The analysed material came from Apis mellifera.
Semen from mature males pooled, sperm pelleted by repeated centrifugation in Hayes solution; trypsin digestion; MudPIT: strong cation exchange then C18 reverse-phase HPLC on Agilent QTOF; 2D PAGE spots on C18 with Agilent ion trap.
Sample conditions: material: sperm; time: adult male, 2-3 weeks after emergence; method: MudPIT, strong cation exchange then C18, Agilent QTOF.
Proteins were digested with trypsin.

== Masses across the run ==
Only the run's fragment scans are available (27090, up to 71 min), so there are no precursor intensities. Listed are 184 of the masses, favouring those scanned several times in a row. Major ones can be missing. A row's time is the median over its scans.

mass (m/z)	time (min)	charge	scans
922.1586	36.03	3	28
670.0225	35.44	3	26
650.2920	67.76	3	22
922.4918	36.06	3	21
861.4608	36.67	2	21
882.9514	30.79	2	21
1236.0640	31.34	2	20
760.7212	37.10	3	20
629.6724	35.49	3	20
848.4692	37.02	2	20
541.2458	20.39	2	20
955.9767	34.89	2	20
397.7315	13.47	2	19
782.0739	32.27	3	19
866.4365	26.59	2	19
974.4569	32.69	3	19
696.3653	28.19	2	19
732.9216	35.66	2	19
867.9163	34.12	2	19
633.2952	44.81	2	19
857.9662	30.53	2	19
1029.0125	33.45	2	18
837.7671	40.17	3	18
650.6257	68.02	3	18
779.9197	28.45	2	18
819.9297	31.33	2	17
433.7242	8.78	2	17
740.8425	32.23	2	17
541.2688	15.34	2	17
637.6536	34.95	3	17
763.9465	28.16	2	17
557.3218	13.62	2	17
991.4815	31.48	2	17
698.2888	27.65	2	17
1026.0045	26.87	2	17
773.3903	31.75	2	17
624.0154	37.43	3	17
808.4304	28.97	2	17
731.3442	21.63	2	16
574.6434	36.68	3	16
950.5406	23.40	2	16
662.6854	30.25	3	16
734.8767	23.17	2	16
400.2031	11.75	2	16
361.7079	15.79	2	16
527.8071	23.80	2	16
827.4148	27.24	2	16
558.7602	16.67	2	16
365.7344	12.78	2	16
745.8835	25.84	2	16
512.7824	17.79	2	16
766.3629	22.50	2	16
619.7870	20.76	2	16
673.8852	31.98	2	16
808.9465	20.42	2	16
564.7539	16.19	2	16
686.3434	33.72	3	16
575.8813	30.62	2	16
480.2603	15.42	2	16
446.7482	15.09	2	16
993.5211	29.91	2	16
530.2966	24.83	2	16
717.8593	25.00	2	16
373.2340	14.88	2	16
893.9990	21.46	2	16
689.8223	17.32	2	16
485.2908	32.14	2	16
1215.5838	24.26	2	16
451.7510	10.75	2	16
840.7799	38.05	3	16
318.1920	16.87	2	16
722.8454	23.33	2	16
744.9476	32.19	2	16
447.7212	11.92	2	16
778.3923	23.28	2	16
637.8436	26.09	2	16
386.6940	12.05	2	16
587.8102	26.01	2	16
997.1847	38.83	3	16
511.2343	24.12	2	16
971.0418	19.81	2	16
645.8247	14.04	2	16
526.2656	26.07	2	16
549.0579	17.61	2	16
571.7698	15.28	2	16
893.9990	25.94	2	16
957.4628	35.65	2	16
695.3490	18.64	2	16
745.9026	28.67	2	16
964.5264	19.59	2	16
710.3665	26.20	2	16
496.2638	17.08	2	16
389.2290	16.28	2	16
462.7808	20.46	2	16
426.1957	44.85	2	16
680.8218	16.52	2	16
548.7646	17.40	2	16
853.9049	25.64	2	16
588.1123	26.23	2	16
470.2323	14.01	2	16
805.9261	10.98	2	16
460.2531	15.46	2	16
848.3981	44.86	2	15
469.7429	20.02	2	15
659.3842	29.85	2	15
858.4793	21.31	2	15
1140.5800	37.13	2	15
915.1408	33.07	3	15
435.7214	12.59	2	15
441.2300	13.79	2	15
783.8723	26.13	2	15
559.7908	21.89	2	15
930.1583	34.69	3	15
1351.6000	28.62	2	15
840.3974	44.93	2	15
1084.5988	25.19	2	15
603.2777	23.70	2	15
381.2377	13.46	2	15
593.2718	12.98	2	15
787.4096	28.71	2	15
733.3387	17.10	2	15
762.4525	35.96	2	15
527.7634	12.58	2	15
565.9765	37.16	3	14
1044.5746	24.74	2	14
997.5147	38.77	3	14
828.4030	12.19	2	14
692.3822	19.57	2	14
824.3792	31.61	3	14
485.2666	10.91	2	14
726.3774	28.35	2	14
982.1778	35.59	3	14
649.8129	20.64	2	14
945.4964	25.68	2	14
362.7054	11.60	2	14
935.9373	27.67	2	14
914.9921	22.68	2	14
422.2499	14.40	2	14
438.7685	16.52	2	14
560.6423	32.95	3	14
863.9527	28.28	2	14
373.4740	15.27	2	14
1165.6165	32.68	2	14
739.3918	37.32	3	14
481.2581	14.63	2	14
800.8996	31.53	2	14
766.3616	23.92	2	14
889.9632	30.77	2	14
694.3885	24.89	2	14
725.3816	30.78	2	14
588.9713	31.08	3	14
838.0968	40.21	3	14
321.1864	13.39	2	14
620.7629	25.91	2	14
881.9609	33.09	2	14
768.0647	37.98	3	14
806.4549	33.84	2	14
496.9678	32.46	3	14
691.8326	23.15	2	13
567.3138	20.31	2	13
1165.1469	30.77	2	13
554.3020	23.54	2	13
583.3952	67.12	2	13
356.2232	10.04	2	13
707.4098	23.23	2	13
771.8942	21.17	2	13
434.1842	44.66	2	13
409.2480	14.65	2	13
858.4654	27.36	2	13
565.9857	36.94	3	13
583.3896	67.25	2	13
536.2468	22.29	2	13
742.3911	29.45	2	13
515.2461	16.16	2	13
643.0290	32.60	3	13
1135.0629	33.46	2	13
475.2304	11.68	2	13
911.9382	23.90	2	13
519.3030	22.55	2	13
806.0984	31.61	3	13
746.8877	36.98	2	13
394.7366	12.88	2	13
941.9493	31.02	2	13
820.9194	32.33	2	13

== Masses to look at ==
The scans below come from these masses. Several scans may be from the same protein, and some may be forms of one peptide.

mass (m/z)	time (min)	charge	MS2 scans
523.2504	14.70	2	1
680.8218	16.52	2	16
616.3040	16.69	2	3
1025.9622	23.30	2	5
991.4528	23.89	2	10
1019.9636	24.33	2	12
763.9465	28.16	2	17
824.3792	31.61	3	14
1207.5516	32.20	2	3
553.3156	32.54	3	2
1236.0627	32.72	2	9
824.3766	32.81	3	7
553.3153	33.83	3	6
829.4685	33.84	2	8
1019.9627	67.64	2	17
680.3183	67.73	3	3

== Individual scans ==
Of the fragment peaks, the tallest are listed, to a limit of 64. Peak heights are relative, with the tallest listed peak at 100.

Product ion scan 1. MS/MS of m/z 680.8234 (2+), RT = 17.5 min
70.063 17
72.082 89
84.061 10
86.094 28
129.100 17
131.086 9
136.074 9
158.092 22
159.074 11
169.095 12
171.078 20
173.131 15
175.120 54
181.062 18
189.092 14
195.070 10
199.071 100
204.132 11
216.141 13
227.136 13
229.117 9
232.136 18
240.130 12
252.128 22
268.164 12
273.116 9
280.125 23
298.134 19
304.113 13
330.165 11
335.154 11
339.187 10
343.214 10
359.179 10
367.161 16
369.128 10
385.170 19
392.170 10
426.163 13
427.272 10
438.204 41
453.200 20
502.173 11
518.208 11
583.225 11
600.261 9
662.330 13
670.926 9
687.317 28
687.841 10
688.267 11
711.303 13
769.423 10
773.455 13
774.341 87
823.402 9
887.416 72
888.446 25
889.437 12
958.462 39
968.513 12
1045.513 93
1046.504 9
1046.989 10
Best match: ESVSALSSFYDR
P(correct): 99%
Source protein: Venom acid phosphatase Acph-1 (Q5BLY5)
Assigned peaks: 72.08 [immonium V], 86.09 [immonium L/I], 136.07 [immonium Y], 158.09 [y1-NH3], 159.07 [int. SA], 175.12 [y1], 189.09 [a2], 199.07 [b2-H2O], 273.12 [y2-NH3], 298.13 [b3-H2O], 385.17 [b4-H2O], 426.16 [int. FYD], 453.20 [y3], 600.26 [y4], 687.32 [y5], 774.34 [y6], 887.42 [y7], 958.46 [y8], 1045.51 [y9], 1046.50 [y9 M+1]

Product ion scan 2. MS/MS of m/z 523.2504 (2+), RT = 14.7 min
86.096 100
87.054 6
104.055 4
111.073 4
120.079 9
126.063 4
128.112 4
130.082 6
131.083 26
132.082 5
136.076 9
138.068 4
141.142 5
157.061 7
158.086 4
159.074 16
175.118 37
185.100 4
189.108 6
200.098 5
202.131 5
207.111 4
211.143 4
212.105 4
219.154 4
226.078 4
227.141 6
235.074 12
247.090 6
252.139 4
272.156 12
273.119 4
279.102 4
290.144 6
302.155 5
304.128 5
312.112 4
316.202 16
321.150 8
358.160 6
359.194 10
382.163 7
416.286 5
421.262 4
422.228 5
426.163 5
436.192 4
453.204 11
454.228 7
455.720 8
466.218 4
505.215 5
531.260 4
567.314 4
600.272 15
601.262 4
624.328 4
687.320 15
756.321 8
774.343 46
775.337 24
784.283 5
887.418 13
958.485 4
Relative to scan 1, this peptide measures about 315.15 Da lighter. The peaks in common include that scan's y1, y3, y4, y5, y6 and y7.
Best match: SALSSFYDR
P(correct): 99%
Source protein: Venom acid phosphatase Acph-1 (Q5BLY5)
Assigned peaks: 86.10 [immonium L/I], 120.08 [immonium F], 131.08 [a2], 136.08 [immonium Y], 158.09 [y1-NH3], 159.07 [b2], 175.12 [y1], 272.16 [b3], 273.12 [y2-NH3], 290.14 [y2], 359.19 [b4], 426.16 [int. FYD], 436.19 [y3-NH3], 453.20 [y3], 600.27 [y4], 687.32 [y5], 756.32 [y6-H2O], 774.34 [y6], 775.34 [y6 M+1], 887.42 [y7], 958.49 [y8]

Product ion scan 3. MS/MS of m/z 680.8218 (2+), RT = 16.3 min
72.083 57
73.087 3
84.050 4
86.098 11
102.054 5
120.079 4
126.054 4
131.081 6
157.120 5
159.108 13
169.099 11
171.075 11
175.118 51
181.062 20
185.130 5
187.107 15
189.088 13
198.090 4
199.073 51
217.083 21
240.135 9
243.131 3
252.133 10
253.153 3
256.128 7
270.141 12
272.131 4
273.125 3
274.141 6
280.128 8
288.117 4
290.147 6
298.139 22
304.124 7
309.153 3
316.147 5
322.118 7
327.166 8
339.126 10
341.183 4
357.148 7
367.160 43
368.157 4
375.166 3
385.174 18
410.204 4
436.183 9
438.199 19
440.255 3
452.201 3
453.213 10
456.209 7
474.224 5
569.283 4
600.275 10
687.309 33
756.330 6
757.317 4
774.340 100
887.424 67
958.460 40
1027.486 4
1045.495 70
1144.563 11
Same precursor as scan 1. Shared peaks include scan 1's y1, y4, y5, y6, y7, y8 and y9.
Best match: ESVSALSSFYDR
P(correct): 99%
Source protein: Venom acid phosphatase Acph-1 (Q5BLY5)
Assigned peaks: 72.08 [immonium V], 73.09 [immonium V M+1], 86.10 [immonium L/I], 102.05 [a1], 120.08 [immonium F], 169.10 [int. SV-H2O], 175.12 [y1], 185.13 [int. AL], 187.11 [int. SV], 189.09 [a2], 199.07 [b2-H2O], 217.08 [b2], 256.13 [int. SVS-H2O], 272.13 [y2-H2O], 273.13 [y2-NH3], 274.14 [int. SVS], 290.15 [y2], 298.14 [b3-H2O], 316.15 [b3], 385.17 [b4-H2O], 436.18 [y3-NH3], 453.21 [y3], 456.21 [b5-H2O], 474.22 [b5], 569.28 [b6-H2O], 600.28 [y4], 687.31 [y5], 756.33 [y6-H2O], 757.32 [y6-NH3], 774.34 [y6], 887.42 [y7], 958.46 [y8], 1027.49 [y9-H2O], 1045.50 [y9], 1144.56 [y10]

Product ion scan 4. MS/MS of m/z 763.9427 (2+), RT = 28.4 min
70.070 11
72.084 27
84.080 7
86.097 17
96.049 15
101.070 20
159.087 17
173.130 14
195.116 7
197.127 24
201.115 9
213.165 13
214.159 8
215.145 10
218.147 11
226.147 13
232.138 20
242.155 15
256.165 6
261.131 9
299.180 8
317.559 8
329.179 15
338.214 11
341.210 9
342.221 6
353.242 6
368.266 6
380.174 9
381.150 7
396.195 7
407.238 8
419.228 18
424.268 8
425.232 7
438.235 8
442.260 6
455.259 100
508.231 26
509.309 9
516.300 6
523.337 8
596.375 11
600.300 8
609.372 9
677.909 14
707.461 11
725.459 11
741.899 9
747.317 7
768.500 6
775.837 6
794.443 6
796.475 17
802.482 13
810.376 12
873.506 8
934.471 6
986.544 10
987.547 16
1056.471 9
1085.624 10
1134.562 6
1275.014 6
Best match: SLQLVLAALYPPNK
P(correct): 90%
Source protein: Venom acid phosphatase Acph-1 (Q5BLY5)
Assigned peaks: 84.08 [immonium K-NH3], 86.10 [immonium L/I], 101.07 [immonium Q], 173.13 [a2], 201.12 [b2], 256.17 [int. LAA], 329.18 [b3], 341.21 [int. QLV], 419.23 [int. AALY], 424.27 [b4-H2O], 425.23 [b4-NH3], 438.24 [y4-NH3], 442.26 [b4], 455.26 [y4], 523.34 [b5-H2O], 707.46 [b7-H2O], 725.46 [b7], 768.50 [a8], 796.48 [b8], 873.51 [y8], 986.54 [y9], 1085.62 [y10]

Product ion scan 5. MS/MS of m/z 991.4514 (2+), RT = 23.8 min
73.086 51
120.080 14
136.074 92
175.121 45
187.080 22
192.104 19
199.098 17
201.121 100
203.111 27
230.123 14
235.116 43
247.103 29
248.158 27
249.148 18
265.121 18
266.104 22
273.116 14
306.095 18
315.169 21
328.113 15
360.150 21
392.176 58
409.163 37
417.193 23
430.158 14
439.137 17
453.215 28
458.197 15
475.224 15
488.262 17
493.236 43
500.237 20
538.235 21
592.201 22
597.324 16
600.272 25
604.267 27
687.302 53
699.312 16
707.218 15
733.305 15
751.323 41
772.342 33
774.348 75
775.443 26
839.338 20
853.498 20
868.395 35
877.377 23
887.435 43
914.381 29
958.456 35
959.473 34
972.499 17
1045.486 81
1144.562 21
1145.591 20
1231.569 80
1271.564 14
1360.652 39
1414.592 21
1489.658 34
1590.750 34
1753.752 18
Relative to scan 1, this peptide measures about 621.26 Da heavier. The peaks in common include scan 1's y1, y4, y5, y6, y7 and y8.
Best match: DIYTEESVSALSSFYDR
P(correct): 99%
Source protein: Venom acid phosphatase Acph-1 (Q5BLY5)
Assigned peaks: 120.08 [immonium F], 136.07 [immonium Y], 175.12 [y1], 201.12 [a2], 247.10 [int. YT-H2O], 265.12 [int. YT], 273.12 [y2-NH3], 392.18 [b3], 453.22 [y3], 475.22 [b4-H2O], 493.24 [b4], 600.27 [y4], 604.27 [b5-H2O], 687.30 [y5], 733.31 [b6-H2O], 751.32 [b6], 774.35 [y6], 868.40 [y15-H2O++], 877.38 [y15++], 887.44 [y7], 958.46 [y8], 959.47 [y8 M+1], 1045.49 [y9], 1144.56 [y10], 1231.57 [y11], 1360.65 [y12], 1489.66 [y13], 1590.75 [y14], 1753.75 [y15]

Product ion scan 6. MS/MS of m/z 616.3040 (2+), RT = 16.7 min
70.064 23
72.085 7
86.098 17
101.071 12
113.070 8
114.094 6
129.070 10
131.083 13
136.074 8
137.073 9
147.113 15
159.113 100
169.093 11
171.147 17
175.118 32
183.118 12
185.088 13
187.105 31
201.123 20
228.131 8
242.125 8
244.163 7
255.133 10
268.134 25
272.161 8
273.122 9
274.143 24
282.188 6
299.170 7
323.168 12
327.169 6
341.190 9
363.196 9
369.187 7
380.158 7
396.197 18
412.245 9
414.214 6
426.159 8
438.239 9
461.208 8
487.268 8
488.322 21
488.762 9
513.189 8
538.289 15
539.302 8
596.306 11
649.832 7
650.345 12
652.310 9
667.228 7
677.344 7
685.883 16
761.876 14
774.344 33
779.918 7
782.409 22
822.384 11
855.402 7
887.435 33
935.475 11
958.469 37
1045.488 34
Relative to scan 3, the neutral mass is about 129.04 Da lighter. The peaks in common include scan 3's y1, y6, y7, y8 and y9. Moved by the same mass: that scan's b3 to 187.11 (b2 here).
Best match: SVSALSSFYDR
P(correct): 99%
Source protein: Venom acid phosphatase Acph-1 (Q5BLY5)
Assigned peaks: 86.10 [immonium L/I], 136.07 [immonium Y], 159.11 [a2], 169.09 [b2-H2O], 175.12 [y1], 187.11 [b2], 201.12 [int. LS], 272.16 [int. SAL], 273.12 [y2-NH3], 274.14 [b3], 327.17 [b4-H2O], 774.34 [y6], 887.44 [y7], 958.47 [y8], 1045.49 [y9]

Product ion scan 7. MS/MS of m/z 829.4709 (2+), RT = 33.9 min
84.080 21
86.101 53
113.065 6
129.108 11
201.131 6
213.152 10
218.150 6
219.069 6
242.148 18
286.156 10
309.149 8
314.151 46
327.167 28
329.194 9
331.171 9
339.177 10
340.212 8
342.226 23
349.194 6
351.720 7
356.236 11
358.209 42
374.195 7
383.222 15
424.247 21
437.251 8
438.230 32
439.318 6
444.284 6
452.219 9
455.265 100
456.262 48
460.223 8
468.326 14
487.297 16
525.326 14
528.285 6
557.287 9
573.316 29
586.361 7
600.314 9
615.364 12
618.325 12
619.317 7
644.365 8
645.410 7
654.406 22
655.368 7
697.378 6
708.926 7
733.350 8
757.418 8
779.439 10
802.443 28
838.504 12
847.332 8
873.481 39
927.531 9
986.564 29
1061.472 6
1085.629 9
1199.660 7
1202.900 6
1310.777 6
Relative to scan 4, this peptide measures about 131.06 Da heavier. Recurring here: that scan's y4, y9 and y10. Moved by the same mass: that scan's b4 to 573.32 (b5 here), b8 to 927.53 (b9 here).
Best match: MSLQLVLAALYPPNK
P(correct): 99%
Source protein: Venom acid phosphatase Acph-1 (Q5BLY5)
Assigned peaks: 84.08 [immonium K-NH3], 242.15 [int. LQ], 314.15 [b3-H2O], 358.21 [y3], 437.25 [y8++], 438.23 [y4-NH3], 455.27 [y4], 456.26 [y4 M+1], 460.22 [b4], 573.32 [b5], 618.33 [y5], 619.32 [y5 M+1], 802.44 [y7], 873.48 [y8], 927.53 [b9], 986.56 [y9], 1085.63 [y10]

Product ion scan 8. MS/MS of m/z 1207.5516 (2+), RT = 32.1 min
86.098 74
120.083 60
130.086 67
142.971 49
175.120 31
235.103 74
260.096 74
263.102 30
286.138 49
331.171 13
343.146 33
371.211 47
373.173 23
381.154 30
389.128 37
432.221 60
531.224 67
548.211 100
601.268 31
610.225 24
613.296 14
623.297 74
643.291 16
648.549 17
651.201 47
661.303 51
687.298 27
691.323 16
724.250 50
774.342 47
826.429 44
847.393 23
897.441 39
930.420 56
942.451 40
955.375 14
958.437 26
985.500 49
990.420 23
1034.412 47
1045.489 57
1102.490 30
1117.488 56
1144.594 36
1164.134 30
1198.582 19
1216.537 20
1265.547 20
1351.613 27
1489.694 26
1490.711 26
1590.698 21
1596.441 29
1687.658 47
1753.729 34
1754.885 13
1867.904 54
Compared with scan 5, the neutral mass is about 432.20 Da heavier. The peaks in common include that scan's y1, y5, y6, y8, y9 and y15.
Best match: DFLGDIYTEESVSALSSFYDR
P(correct): 99%
Source protein: Venom acid phosphatase Acph-1 (Q5BLY5)
Assigned peaks: 86.10 [immonium L/I], 120.08 [immonium F], 175.12 [y1], 235.10 [a2], 263.10 [b2], 286.14 [int. LGD], 548.21 [b5], 643.29 [b6-H2O], 661.30 [b6], 687.30 [y5], 774.34 [y6], 958.44 [y8], 1045.49 [y9], 1144.59 [y10], 1198.58 [precursor-H2O++], 1351.61 [b12-H2O], 1489.69 [y13], 1490.71 [y13 M+1], 1590.70 [y14], 1753.73 [y15]

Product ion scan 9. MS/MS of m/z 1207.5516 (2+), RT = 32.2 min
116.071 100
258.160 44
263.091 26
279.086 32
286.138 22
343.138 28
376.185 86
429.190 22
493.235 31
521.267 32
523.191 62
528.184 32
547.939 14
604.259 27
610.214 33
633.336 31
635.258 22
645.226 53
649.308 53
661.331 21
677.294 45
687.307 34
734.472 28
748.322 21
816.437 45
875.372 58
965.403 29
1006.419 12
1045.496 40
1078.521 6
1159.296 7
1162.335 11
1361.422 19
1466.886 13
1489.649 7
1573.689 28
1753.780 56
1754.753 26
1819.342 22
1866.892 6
Relative to scan 5, this peptide measures about 432.20 Da heavier. Shared peaks include scan 5's y5, y9, y13 and y15.
Best match: DFLGDIYTEESVSALSSFYDR
P(correct): 90%
Source protein: Venom acid phosphatase Acph-1 (Q5BLY5)
Assigned peaks: 286.14 [int. LGD], 376.19 [b3], 661.33 [b6], 687.31 [y5], 1045.50 [y9], 1489.65 [y13], 1573.69 [y14-NH3], 1753.78 [y15], 1866.89 [y16]

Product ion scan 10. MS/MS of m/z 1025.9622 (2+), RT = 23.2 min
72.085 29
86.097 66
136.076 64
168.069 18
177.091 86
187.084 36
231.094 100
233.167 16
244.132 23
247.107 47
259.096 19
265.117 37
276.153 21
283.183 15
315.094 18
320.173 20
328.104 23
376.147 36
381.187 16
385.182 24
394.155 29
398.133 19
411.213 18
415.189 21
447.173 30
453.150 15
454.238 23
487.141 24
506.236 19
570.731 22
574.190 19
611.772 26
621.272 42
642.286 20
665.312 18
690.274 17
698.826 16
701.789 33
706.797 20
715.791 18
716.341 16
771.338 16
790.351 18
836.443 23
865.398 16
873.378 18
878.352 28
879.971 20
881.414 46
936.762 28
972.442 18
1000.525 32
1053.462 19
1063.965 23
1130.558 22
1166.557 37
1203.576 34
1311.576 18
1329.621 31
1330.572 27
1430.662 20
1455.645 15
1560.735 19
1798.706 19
Best match: ERYGDFLGDIYTEESVSA
P(correct): 99%
Source protein: Venom acid phosphatase Acph-1 (Q5BLY5)
Assigned peaks: 86.10 [immonium L/I], 136.08 [immonium Y], 177.09 [y2], 276.15 [y3], 447.17 [int. TEES], 506.24 [b4], 621.27 [b5], 665.31 [b11++], 771.34 [b13-H2O++], 881.41 [b7], 972.44 [b17-H2O++], 1053.46 [b9], 1166.56 [b10], 1311.58 [b11-H2O], 1329.62 [b11], 1430.66 [b12]

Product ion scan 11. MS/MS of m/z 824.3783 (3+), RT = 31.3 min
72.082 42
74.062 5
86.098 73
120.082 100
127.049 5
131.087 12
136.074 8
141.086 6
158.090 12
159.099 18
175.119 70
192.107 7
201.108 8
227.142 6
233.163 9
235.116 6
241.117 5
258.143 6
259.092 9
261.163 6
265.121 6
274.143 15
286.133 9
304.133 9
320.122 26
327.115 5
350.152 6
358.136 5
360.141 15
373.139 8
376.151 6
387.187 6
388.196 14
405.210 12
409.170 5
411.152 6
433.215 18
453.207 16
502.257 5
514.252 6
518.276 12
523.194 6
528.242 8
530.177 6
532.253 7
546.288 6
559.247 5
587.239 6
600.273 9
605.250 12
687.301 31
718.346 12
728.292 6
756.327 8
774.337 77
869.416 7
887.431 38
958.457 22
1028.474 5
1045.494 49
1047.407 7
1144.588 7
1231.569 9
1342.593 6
Compared with scan 8, this peptide measures about 57.02 Da heavier. Shared peaks include scan 8's y1, y5, y6, y8, y9 and y10. Shifted by that mass: that scan's b2 to 320.12 (b3 here), b5 to 605.25 (b6 here).
Best match: GDFLGDIYTEESVSALSSFYDR
P(correct): 99%
Source protein: Venom acid phosphatase Acph-1 (Q5BLY5)
Assigned peaks: 72.08 [immonium V], 74.06 [immonium T], 86.10 [immonium L/I], 120.08 [immonium F], 136.07 [immonium Y], 158.09 [y1-NH3], 175.12 [y1], 233.16 [int. FL-CO], 258.14 [int. VSA], 259.09 [int. EE], 261.16 [int. FL], 265.12 [int. YT], 274.14 [int. SVS], 320.12 [b3], 360.14 [int. TEE], 405.21 [a4], 433.22 [b4], 453.21 [y3], 514.25 [y9-H2O++], 523.19 [int. YTEE], 587.24 [b6-H2O], 600.27 [y4], 605.25 [b6], 687.30 [y5], 718.35 [b7], 756.33 [y6-H2O], 774.34 [y6], 869.42 [y7-H2O], 887.43 [y7], 958.46 [y8], 1028.47 [y9-NH3], 1045.49 [y9], 1144.59 [y10], 1231.57 [y11], 1342.59 [y12-H2O]

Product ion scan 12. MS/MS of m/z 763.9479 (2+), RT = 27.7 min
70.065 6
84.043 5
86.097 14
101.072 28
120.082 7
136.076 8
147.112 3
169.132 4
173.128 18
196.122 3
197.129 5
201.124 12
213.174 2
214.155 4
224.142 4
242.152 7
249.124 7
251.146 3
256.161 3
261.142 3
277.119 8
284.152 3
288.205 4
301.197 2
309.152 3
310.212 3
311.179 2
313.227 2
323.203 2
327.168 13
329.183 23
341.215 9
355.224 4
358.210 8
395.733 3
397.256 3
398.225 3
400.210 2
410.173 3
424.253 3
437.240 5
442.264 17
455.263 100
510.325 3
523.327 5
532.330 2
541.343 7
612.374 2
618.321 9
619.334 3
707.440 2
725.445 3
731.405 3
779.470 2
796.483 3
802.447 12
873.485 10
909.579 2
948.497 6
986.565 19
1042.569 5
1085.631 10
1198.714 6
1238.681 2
The same precursor as scan 4. The peaks in common include that scan's b3, b4, b7, b8, y4, y9 and y10.
Best match: SLQLVLAALYPPNK
P(correct): 99%
Source protein: Venom acid phosphatase Acph-1 (Q5BLY5)
Assigned peaks: 70.07 [immonium P], 84.04 [immonium Q-NH3], 86.10 [immonium L/I], 101.07 [immonium Q], 136.08 [immonium Y], 147.11 [y1], 173.13 [a2], 201.12 [b2], 214.16 [int. LQ-CO], 242.15 [int. LQ], 256.16 [int. LAA], 301.20 [a3], 309.15 [int. PPN], 311.18 [b3-H2O], 329.18 [b3], 341.22 [int. QLV], 358.21 [y3], 424.25 [b4-H2O], 437.24 [y8++], 442.26 [b4], 455.26 [y4], 523.33 [b5-H2O], 541.34 [b5], 618.32 [y5], 619.33 [y5 M+1], 707.44 [b7-H2O], 725.45 [b7], 731.41 [y6], 779.47 [b8-NH3], 796.48 [b8], 802.45 [y7], 873.49 [y8], 909.58 [b9], 986.57 [y9], 1085.63 [y10], 1198.71 [y11]

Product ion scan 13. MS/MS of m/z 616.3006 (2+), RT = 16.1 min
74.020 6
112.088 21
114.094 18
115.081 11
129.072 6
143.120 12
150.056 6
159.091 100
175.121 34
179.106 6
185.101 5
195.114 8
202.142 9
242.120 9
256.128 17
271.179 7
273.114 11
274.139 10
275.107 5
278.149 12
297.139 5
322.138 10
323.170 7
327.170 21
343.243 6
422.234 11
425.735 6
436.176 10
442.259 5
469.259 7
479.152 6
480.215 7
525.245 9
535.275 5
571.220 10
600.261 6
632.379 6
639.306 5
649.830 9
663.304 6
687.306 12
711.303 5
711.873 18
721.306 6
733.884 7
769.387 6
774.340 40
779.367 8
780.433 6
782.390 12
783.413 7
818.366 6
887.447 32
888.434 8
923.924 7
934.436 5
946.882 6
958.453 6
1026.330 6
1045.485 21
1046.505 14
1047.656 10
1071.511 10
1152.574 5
The same precursor as scan 6. Recurring here: scan 6's b3, y1, y6, y8 and y9.
Best match: SVSALSSFYDR
P(correct): 99%
Source protein: Venom acid phosphatase Acph-1 (Q5BLY5)
Assigned peaks: 112.09 [immonium R-NH3], 175.12 [y1], 256.13 [b3-H2O], 273.11 [y2-NH3], 274.14 [b3], 322.14 [int. SSF], 327.17 [b4-H2O], 436.18 [y3-NH3], 600.26 [y4], 687.31 [y5], 774.34 [y6], 779.37 [b8], 958.45 [y8], 1045.49 [y9], 1046.51 [y9 M+1]

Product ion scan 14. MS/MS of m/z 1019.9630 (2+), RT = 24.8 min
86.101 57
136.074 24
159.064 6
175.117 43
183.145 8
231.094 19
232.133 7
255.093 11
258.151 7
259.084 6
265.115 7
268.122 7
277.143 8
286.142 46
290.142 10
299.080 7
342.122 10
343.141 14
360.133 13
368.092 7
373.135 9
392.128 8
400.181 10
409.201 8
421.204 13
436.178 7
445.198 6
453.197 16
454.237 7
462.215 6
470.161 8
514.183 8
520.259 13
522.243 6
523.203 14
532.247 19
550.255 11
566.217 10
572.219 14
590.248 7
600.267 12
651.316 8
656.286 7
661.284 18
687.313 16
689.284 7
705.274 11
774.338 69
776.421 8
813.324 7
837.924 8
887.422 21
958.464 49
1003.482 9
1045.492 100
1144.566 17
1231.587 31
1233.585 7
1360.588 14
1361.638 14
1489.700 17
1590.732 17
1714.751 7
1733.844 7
Against scan 5, this peptide measures about 57.02 Da heavier. Shared peaks include scan 5's y5, y6, y7, y8, y9, y10, y11 and y14. Moved by the same mass: that scan's b4 to 550.26 (b5 here).
Best match: GDIYTEESVSALSSFYDR
P(correct): 99%
Source protein: Venom acid phosphatase Acph-1 (Q5BLY5)
Assigned peaks: 136.07 [immonium Y], 175.12 [y1], 231.09 [int. TE], 258.15 [a3], 265.12 [int. YT], 268.12 [b3-H2O], 286.14 [b3], 290.14 [y2], 436.18 [y3-NH3], 445.20 [int. EESV], 453.20 [y3], 523.20 [int. YTEE], 532.25 [b5-H2O], 550.26 [b5], 600.27 [y4], 661.28 [b6-H2O], 687.31 [y5], 774.34 [y6], 887.42 [y7], 958.46 [y8], 1045.49 [y9], 1144.57 [y10], 1231.59 [y11], 1360.59 [y12], 1489.70 [y13], 1590.73 [y14]

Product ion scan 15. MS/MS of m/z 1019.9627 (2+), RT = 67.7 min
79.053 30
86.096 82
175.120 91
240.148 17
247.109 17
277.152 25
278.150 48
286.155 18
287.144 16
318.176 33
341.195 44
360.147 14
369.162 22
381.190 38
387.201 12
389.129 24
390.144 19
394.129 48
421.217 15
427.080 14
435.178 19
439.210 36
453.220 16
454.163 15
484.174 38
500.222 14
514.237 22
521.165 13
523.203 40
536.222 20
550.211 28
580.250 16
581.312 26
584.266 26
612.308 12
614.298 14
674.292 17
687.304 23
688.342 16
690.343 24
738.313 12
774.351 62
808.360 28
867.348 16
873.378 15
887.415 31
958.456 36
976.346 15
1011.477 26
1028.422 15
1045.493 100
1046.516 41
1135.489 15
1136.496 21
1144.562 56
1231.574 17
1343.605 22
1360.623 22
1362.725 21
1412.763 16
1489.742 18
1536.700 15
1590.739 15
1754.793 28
The same precursor as scan 14, but 43 min later. Shared peaks include that scan's y5, y6, y7, y8, y9, y10, y11 and y14.
Best match: GDIYTEESVSALSSFYDR
P(correct): 99%
Source protein: Venom acid phosphatase Acph-1 (Q5BLY5)
Assigned peaks: 86.10 [immonium L/I], 175.12 [y1], 453.22 [y3], 514.24 [y9-H2O++], 523.20 [int. YTEE], 687.30 [y5], 774.35 [y6], 808.36 [b7], 887.42 [y7], 958.46 [y8], 1011.48 [precursor-NH3++], 1045.49 [y9], 1144.56 [y10], 1231.57 [y11], 1343.61 [y12-NH3], 1360.62 [y12], 1590.74 [y14]

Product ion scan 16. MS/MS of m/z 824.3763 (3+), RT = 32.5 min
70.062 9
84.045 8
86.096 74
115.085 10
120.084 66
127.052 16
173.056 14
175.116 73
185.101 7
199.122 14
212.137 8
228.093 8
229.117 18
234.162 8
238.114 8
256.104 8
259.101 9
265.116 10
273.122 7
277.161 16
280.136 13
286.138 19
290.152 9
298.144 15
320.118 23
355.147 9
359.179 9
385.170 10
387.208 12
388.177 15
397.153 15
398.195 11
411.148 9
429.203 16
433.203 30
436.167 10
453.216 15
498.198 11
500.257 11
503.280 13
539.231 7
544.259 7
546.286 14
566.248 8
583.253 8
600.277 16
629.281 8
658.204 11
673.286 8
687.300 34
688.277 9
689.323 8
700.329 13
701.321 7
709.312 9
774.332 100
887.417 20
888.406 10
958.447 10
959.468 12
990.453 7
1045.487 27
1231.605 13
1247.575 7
The same precursor as scan 11. The peaks in common include that scan's y1, y3, y4, y5, y6, y7, y8 and y9.
Best match: GDFLGDIYTEESVSALSSFYDR
P(correct): 99%
Source protein: Venom acid phosphatase Acph-1 (Q5BLY5)
Assigned peaks: 84.05 [immonium E-H2O], 86.10 [immonium L/I], 120.08 [immonium F], 173.06 [b2], 175.12 [y1], 229.12 [int. DI], 265.12 [int. YT], 273.12 [y2-NH3], 286.14 [int. LGD], 290.15 [y2], 320.12 [b3], 433.20 [b4], 436.17 [y3-NH3], 453.22 [y3], 583.25 [y4-NH3], 600.28 [y4], 687.30 [y5], 700.33 [b7-H2O], 701.32 [b7-H2O M+1], 774.33 [y6], 887.42 [y7], 888.41 [y7 M+1], 958.45 [y8], 1045.49 [y9], 1231.61 [y11]

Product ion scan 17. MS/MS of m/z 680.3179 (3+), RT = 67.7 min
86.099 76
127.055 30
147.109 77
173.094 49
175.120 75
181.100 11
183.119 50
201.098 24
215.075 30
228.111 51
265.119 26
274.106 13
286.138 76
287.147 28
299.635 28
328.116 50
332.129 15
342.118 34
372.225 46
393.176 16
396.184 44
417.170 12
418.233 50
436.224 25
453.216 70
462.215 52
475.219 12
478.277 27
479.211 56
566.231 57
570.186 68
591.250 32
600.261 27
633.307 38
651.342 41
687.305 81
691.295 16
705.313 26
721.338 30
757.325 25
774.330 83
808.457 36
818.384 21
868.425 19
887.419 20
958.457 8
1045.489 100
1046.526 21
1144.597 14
Same neutral mass as scan 14, in a different charge state, but 43 min later. Shared peaks include that scan's b3, y1, y4, y5, y6, y7, y8 and y9.
Best match: GDIYTEESVSALSSFYDR
P(correct): 90%
Source protein: Venom acid phosphatase Acph-1 (Q5BLY5)
Assigned peaks: 86.10 [immonium L/I], 175.12 [y1], 286.14 [b3], 453.22 [y3], 600.26 [y4], 687.31 [y5], 757.33 [y6-NH3], 774.33 [y6], 887.42 [y7], 958.46 [y8], 1045.49 [y9]

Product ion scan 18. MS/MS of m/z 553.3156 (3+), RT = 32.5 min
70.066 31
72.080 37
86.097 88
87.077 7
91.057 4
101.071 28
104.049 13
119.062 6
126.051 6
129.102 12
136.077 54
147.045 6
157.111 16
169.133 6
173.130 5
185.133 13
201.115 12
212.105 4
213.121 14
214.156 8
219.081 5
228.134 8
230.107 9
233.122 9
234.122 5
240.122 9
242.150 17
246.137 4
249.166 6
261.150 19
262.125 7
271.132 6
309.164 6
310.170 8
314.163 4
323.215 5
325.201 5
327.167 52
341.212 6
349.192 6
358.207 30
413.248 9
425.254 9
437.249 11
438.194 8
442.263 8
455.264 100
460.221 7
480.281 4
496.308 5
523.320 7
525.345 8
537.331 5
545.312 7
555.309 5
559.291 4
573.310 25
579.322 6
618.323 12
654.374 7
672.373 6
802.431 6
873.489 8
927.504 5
Same neutral mass as scan 7, in a different charge state. Recurring here: that scan's b4, b5, y3, y4, y5, y7, y8 and y8++.
Best match: MSLQLVLAALYPPNK
P(correct): 99%
Source protein: Venom acid phosphatase Acph-1 (Q5BLY5)
Assigned peaks: 70.07 [immonium P], 72.08 [immonium V], 86.10 [immonium L/I], 101.07 [immonium Q], 104.05 [a1], 129.10 [y1-H2O], 136.08 [immonium Y], 212.11 [int. PN], 214.16 [int. LQ-CO], 219.08 [b2], 228.13 [y4++], 242.15 [int. LQ], 261.15 [y2], 314.16 [b3-H2O], 341.21 [int. QLV], 358.21 [y3], 437.25 [y8++], 442.26 [int. SLQL], 455.26 [y4], 460.22 [b4], 545.31 [a5], 555.31 [b5-H2O], 573.31 [b5], 618.32 [y5], 654.37 [b6-H2O], 672.37 [b6], 802.43 [y7], 873.49 [y8], 927.50 [b9]

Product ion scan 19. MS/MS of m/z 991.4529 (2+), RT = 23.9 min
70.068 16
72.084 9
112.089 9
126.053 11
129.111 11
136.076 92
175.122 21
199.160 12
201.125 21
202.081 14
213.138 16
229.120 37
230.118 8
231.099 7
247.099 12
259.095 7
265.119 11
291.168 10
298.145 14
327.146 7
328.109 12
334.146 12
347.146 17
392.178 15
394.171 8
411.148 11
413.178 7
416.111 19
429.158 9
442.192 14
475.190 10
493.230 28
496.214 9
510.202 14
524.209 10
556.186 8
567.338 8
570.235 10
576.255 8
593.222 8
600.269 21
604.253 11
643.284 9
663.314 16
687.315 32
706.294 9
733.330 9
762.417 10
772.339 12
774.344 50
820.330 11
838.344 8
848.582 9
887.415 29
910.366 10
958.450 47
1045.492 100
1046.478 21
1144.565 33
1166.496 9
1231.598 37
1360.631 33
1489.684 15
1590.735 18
The same precursor as scan 5 and at about the same time. Recurring here: that scan's y6, y7, y8, y9, y10, y12, y13 and y14.
Best match: DIYTEESVSALSSFYDR
P(correct): 99%
Source protein: Venom acid phosphatase Acph-1 (Q5BLY5)
Assigned peaks: 112.09 [immonium R-NH3], 129.11 [immonium R], 136.08 [immonium Y], 175.12 [y1], 201.13 [a2], 229.12 [b2], 231.10 [int. TE], 259.10 [int. EE], 265.12 [int. YT], 392.18 [b3], 493.23 [b4], 600.27 [y4], 604.25 [b5-H2O], 687.32 [y5], 774.34 [y6], 820.33 [b7-H2O], 838.34 [b7], 887.42 [y7], 958.45 [y8], 1045.49 [y9], 1046.48 [y9 M+1], 1144.57 [y10], 1231.60 [y11], 1360.63 [y12], 1489.68 [y13], 1590.74 [y14]

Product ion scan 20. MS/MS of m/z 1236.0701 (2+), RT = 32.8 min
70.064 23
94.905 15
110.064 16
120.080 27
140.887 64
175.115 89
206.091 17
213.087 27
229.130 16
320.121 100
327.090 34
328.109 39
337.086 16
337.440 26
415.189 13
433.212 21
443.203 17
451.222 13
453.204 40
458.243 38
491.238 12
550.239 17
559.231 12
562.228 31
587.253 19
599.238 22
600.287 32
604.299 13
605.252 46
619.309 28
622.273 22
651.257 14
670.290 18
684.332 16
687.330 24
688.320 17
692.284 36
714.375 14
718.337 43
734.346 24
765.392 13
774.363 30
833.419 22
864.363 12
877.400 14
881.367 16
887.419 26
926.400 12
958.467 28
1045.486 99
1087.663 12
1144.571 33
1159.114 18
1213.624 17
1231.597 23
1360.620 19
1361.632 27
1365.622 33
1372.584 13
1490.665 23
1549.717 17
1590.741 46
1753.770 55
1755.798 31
The same neutral mass as scan 11, at another charge, but 2 min later. Shared peaks include that scan's y1, y3, y4, y7, y8, y9, y10 and y11.
Best match: GDFLGDIYTEESVSALSSFYDR
P(correct): 99%
Source protein: Venom acid phosphatase Acph-1 (Q5BLY5)
Assigned peaks: 120.08 [immonium F], 175.12 [y1], 320.12 [b3], 415.19 [b4-H2O], 433.21 [b4], 453.20 [y3], 587.25 [b6-H2O], 600.29 [y4], 605.25 [b6], 670.29 [y5-NH3], 687.33 [y5], 718.34 [b7], 774.36 [y6], 877.40 [y15++], 887.42 [y7], 958.47 [y8], 1045.49 [y9], 1144.57 [y10], 1213.62 [y11-H2O], 1231.60 [y11], 1360.62 [y12], 1361.63 [y12 M+1], 1590.74 [y14], 1753.77 [y15]

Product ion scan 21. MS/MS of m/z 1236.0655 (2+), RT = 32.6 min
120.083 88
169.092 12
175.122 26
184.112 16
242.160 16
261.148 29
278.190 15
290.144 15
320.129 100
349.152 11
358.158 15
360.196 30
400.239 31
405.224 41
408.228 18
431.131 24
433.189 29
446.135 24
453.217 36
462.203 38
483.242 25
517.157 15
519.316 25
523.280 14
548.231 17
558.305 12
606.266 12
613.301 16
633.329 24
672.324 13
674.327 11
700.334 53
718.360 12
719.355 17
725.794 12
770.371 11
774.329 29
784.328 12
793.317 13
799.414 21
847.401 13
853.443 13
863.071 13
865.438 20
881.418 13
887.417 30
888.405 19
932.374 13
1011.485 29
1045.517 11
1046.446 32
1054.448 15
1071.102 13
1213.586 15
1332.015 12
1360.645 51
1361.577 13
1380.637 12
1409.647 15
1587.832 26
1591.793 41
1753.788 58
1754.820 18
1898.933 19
The same neutral mass as scan 11, in a different charge state. Recurring here: that scan's b3, b7, y1, y3, y6, y7 and y9.
Best match: GDFLGDIYTEESVSALSSFYDR
P(correct): 90%
Source protein: Venom acid phosphatase Acph-1 (Q5BLY5)
Assigned peaks: 120.08 [immonium F], 175.12 [y1], 290.14 [y2], 320.13 [b3], 453.22 [y3], 672.32 [y12-NH3++], 700.33 [b7-H2O], 718.36 [b7], 774.33 [y6], 881.42 [b8], 887.42 [y7], 888.41 [y7 M+1], 1011.49 [y18-NH3++], 1045.52 [y9], 1213.59 [y11-H2O], 1360.65 [y12], 1753.79 [y15], 1754.82 [y15 M+1]

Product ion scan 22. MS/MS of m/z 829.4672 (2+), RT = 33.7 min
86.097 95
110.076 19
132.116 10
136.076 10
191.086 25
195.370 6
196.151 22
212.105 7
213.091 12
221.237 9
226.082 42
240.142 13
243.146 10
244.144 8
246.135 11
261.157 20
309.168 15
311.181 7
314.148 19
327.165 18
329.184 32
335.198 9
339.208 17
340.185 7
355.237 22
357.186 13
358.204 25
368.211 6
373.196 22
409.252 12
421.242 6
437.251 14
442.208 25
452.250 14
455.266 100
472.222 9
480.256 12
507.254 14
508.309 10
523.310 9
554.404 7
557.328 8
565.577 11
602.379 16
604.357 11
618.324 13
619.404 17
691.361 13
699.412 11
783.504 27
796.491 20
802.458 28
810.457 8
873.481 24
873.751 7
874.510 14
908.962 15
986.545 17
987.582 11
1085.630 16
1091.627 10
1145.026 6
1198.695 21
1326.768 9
The same neutral mass as scan 18, in a different charge state. Recurring here: that scan's y2, y3, y4, y5, y8 and y8++.
Best match: MSLQLVLAALYPPNK
P(correct): 99%
Source protein: Venom acid phosphatase Acph-1 (Q5BLY5)
Assigned peaks: 86.10 [immonium L/I], 136.08 [immonium Y], 191.09 [a2], 212.11 [int. PN], 243.15 [y2-H2O], 261.16 [y2], 314.15 [b3-H2O], 329.18 [int. SLQ], 355.24 [int. LQL], 358.20 [y3], 437.25 [y8++], 442.21 [b4-H2O], 455.27 [y4], 472.22 [int. YPPN], 618.32 [y5], 802.46 [y7], 873.48 [y8], 986.55 [y9], 1085.63 [y10], 1198.70 [y11], 1326.77 [y12]

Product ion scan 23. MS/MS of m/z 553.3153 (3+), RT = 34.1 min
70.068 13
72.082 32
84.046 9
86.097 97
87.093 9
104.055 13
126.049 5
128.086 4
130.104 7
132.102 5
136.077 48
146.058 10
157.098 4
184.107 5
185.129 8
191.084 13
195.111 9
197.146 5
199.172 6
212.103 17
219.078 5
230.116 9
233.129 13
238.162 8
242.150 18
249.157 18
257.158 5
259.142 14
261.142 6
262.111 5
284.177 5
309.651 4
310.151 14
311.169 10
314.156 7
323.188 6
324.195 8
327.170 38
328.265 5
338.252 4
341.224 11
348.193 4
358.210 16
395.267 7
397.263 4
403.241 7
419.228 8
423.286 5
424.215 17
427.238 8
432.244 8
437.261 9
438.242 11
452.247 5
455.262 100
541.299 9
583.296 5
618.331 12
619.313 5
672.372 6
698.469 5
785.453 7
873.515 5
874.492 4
Same precursor as scan 18, but 2 min later. The peaks in common include that scan's b2, b6, y3, y4 and y5.
Best match: MSLQLVLAALYPPNK
P(correct): 90%
Source protein: Venom acid phosphatase Acph-1 (Q5BLY5)
Assigned peaks: 70.07 [immonium P], 72.08 [immonium V], 84.05 [immonium Q-NH3], 86.10 [immonium L/I], 104.06 [immonium M], 136.08 [immonium Y], 184.11 [int. PN-CO], 185.13 [int. LA], 191.08 [a2], 195.11 [int. PP], 212.10 [int. PN], 219.08 [b2], 242.15 [int. LQ], 314.16 [b3-H2O], 341.22 [int. QLV], 348.19 [int. ALY], 358.21 [y3], 419.23 [int. AALY], 437.26 [y8++], 438.24 [y4-NH3], 455.26 [y4], 618.33 [y5], 672.37 [b6], 785.45 [b7], 873.52 [y8]

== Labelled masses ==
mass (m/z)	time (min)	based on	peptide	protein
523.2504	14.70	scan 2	SALSSFYDR	Venom acid phosphatase Acph-1 (Q5BLY5)
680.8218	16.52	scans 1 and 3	ESVSALSSFYDR	Venom acid phosphatase Acph-1 (Q5BLY5)
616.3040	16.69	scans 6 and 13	SVSALSSFYDR	Venom acid phosphatase Acph-1 (Q5BLY5)
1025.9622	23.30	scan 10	ERYGDFLGDIYTEESVSA	Venom acid phosphatase Acph-1 (Q5BLY5)
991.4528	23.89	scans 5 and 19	DIYTEESVSALSSFYDR	Venom acid phosphatase Acph-1 (Q5BLY5)
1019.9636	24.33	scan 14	GDIYTEESVSALSSFYDR	Venom acid phosphatase Acph-1 (Q5BLY5)
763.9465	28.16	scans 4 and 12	SLQLVLAALYPPNK	Venom acid phosphatase Acph-1 (Q5BLY5)
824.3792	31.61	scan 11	GDFLGDIYTEESVSALSSFYDR	Venom acid phosphatase Acph-1 (Q5BLY5)
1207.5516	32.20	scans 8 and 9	DFLGDIYTEESVSALSSFYDR	Venom acid phosphatase Acph-1 (Q5BLY5)
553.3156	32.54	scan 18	MSLQLVLAALYPPNK	Venom acid phosphatase Acph-1 (Q5BLY5)
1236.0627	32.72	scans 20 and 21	GDFLGDIYTEESVSALSSFYDR	Venom acid phosphatase Acph-1 (Q5BLY5)
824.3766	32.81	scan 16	GDFLGDIYTEESVSALSSFYDR	Venom acid phosphatase Acph-1 (Q5BLY5)
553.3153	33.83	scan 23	MSLQLVLAALYPPNK	Venom acid phosphatase Acph-1 (Q5BLY5)
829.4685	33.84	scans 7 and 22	MSLQLVLAALYPPNK	Venom acid phosphatase Acph-1 (Q5BLY5)
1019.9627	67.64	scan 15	GDIYTEESVSALSSFYDR	Venom acid phosphatase Acph-1 (Q5BLY5)
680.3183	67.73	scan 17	GDIYTEESVSALSSFYDR	Venom acid phosphatase Acph-1 (Q5BLY5)

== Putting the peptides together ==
- Scans 1, 2, 3, 4, 5, 6, 7, 8, 9, 10, 11, 12, 13, 14, 15, 16, 17, 18, 19, 20, 21, 22 and 23: 10 peptides of Venom acid phosphatase Acph-1 (Q5BLY5). These scans cover residues 73-97 and 100-114 of its 388 residues.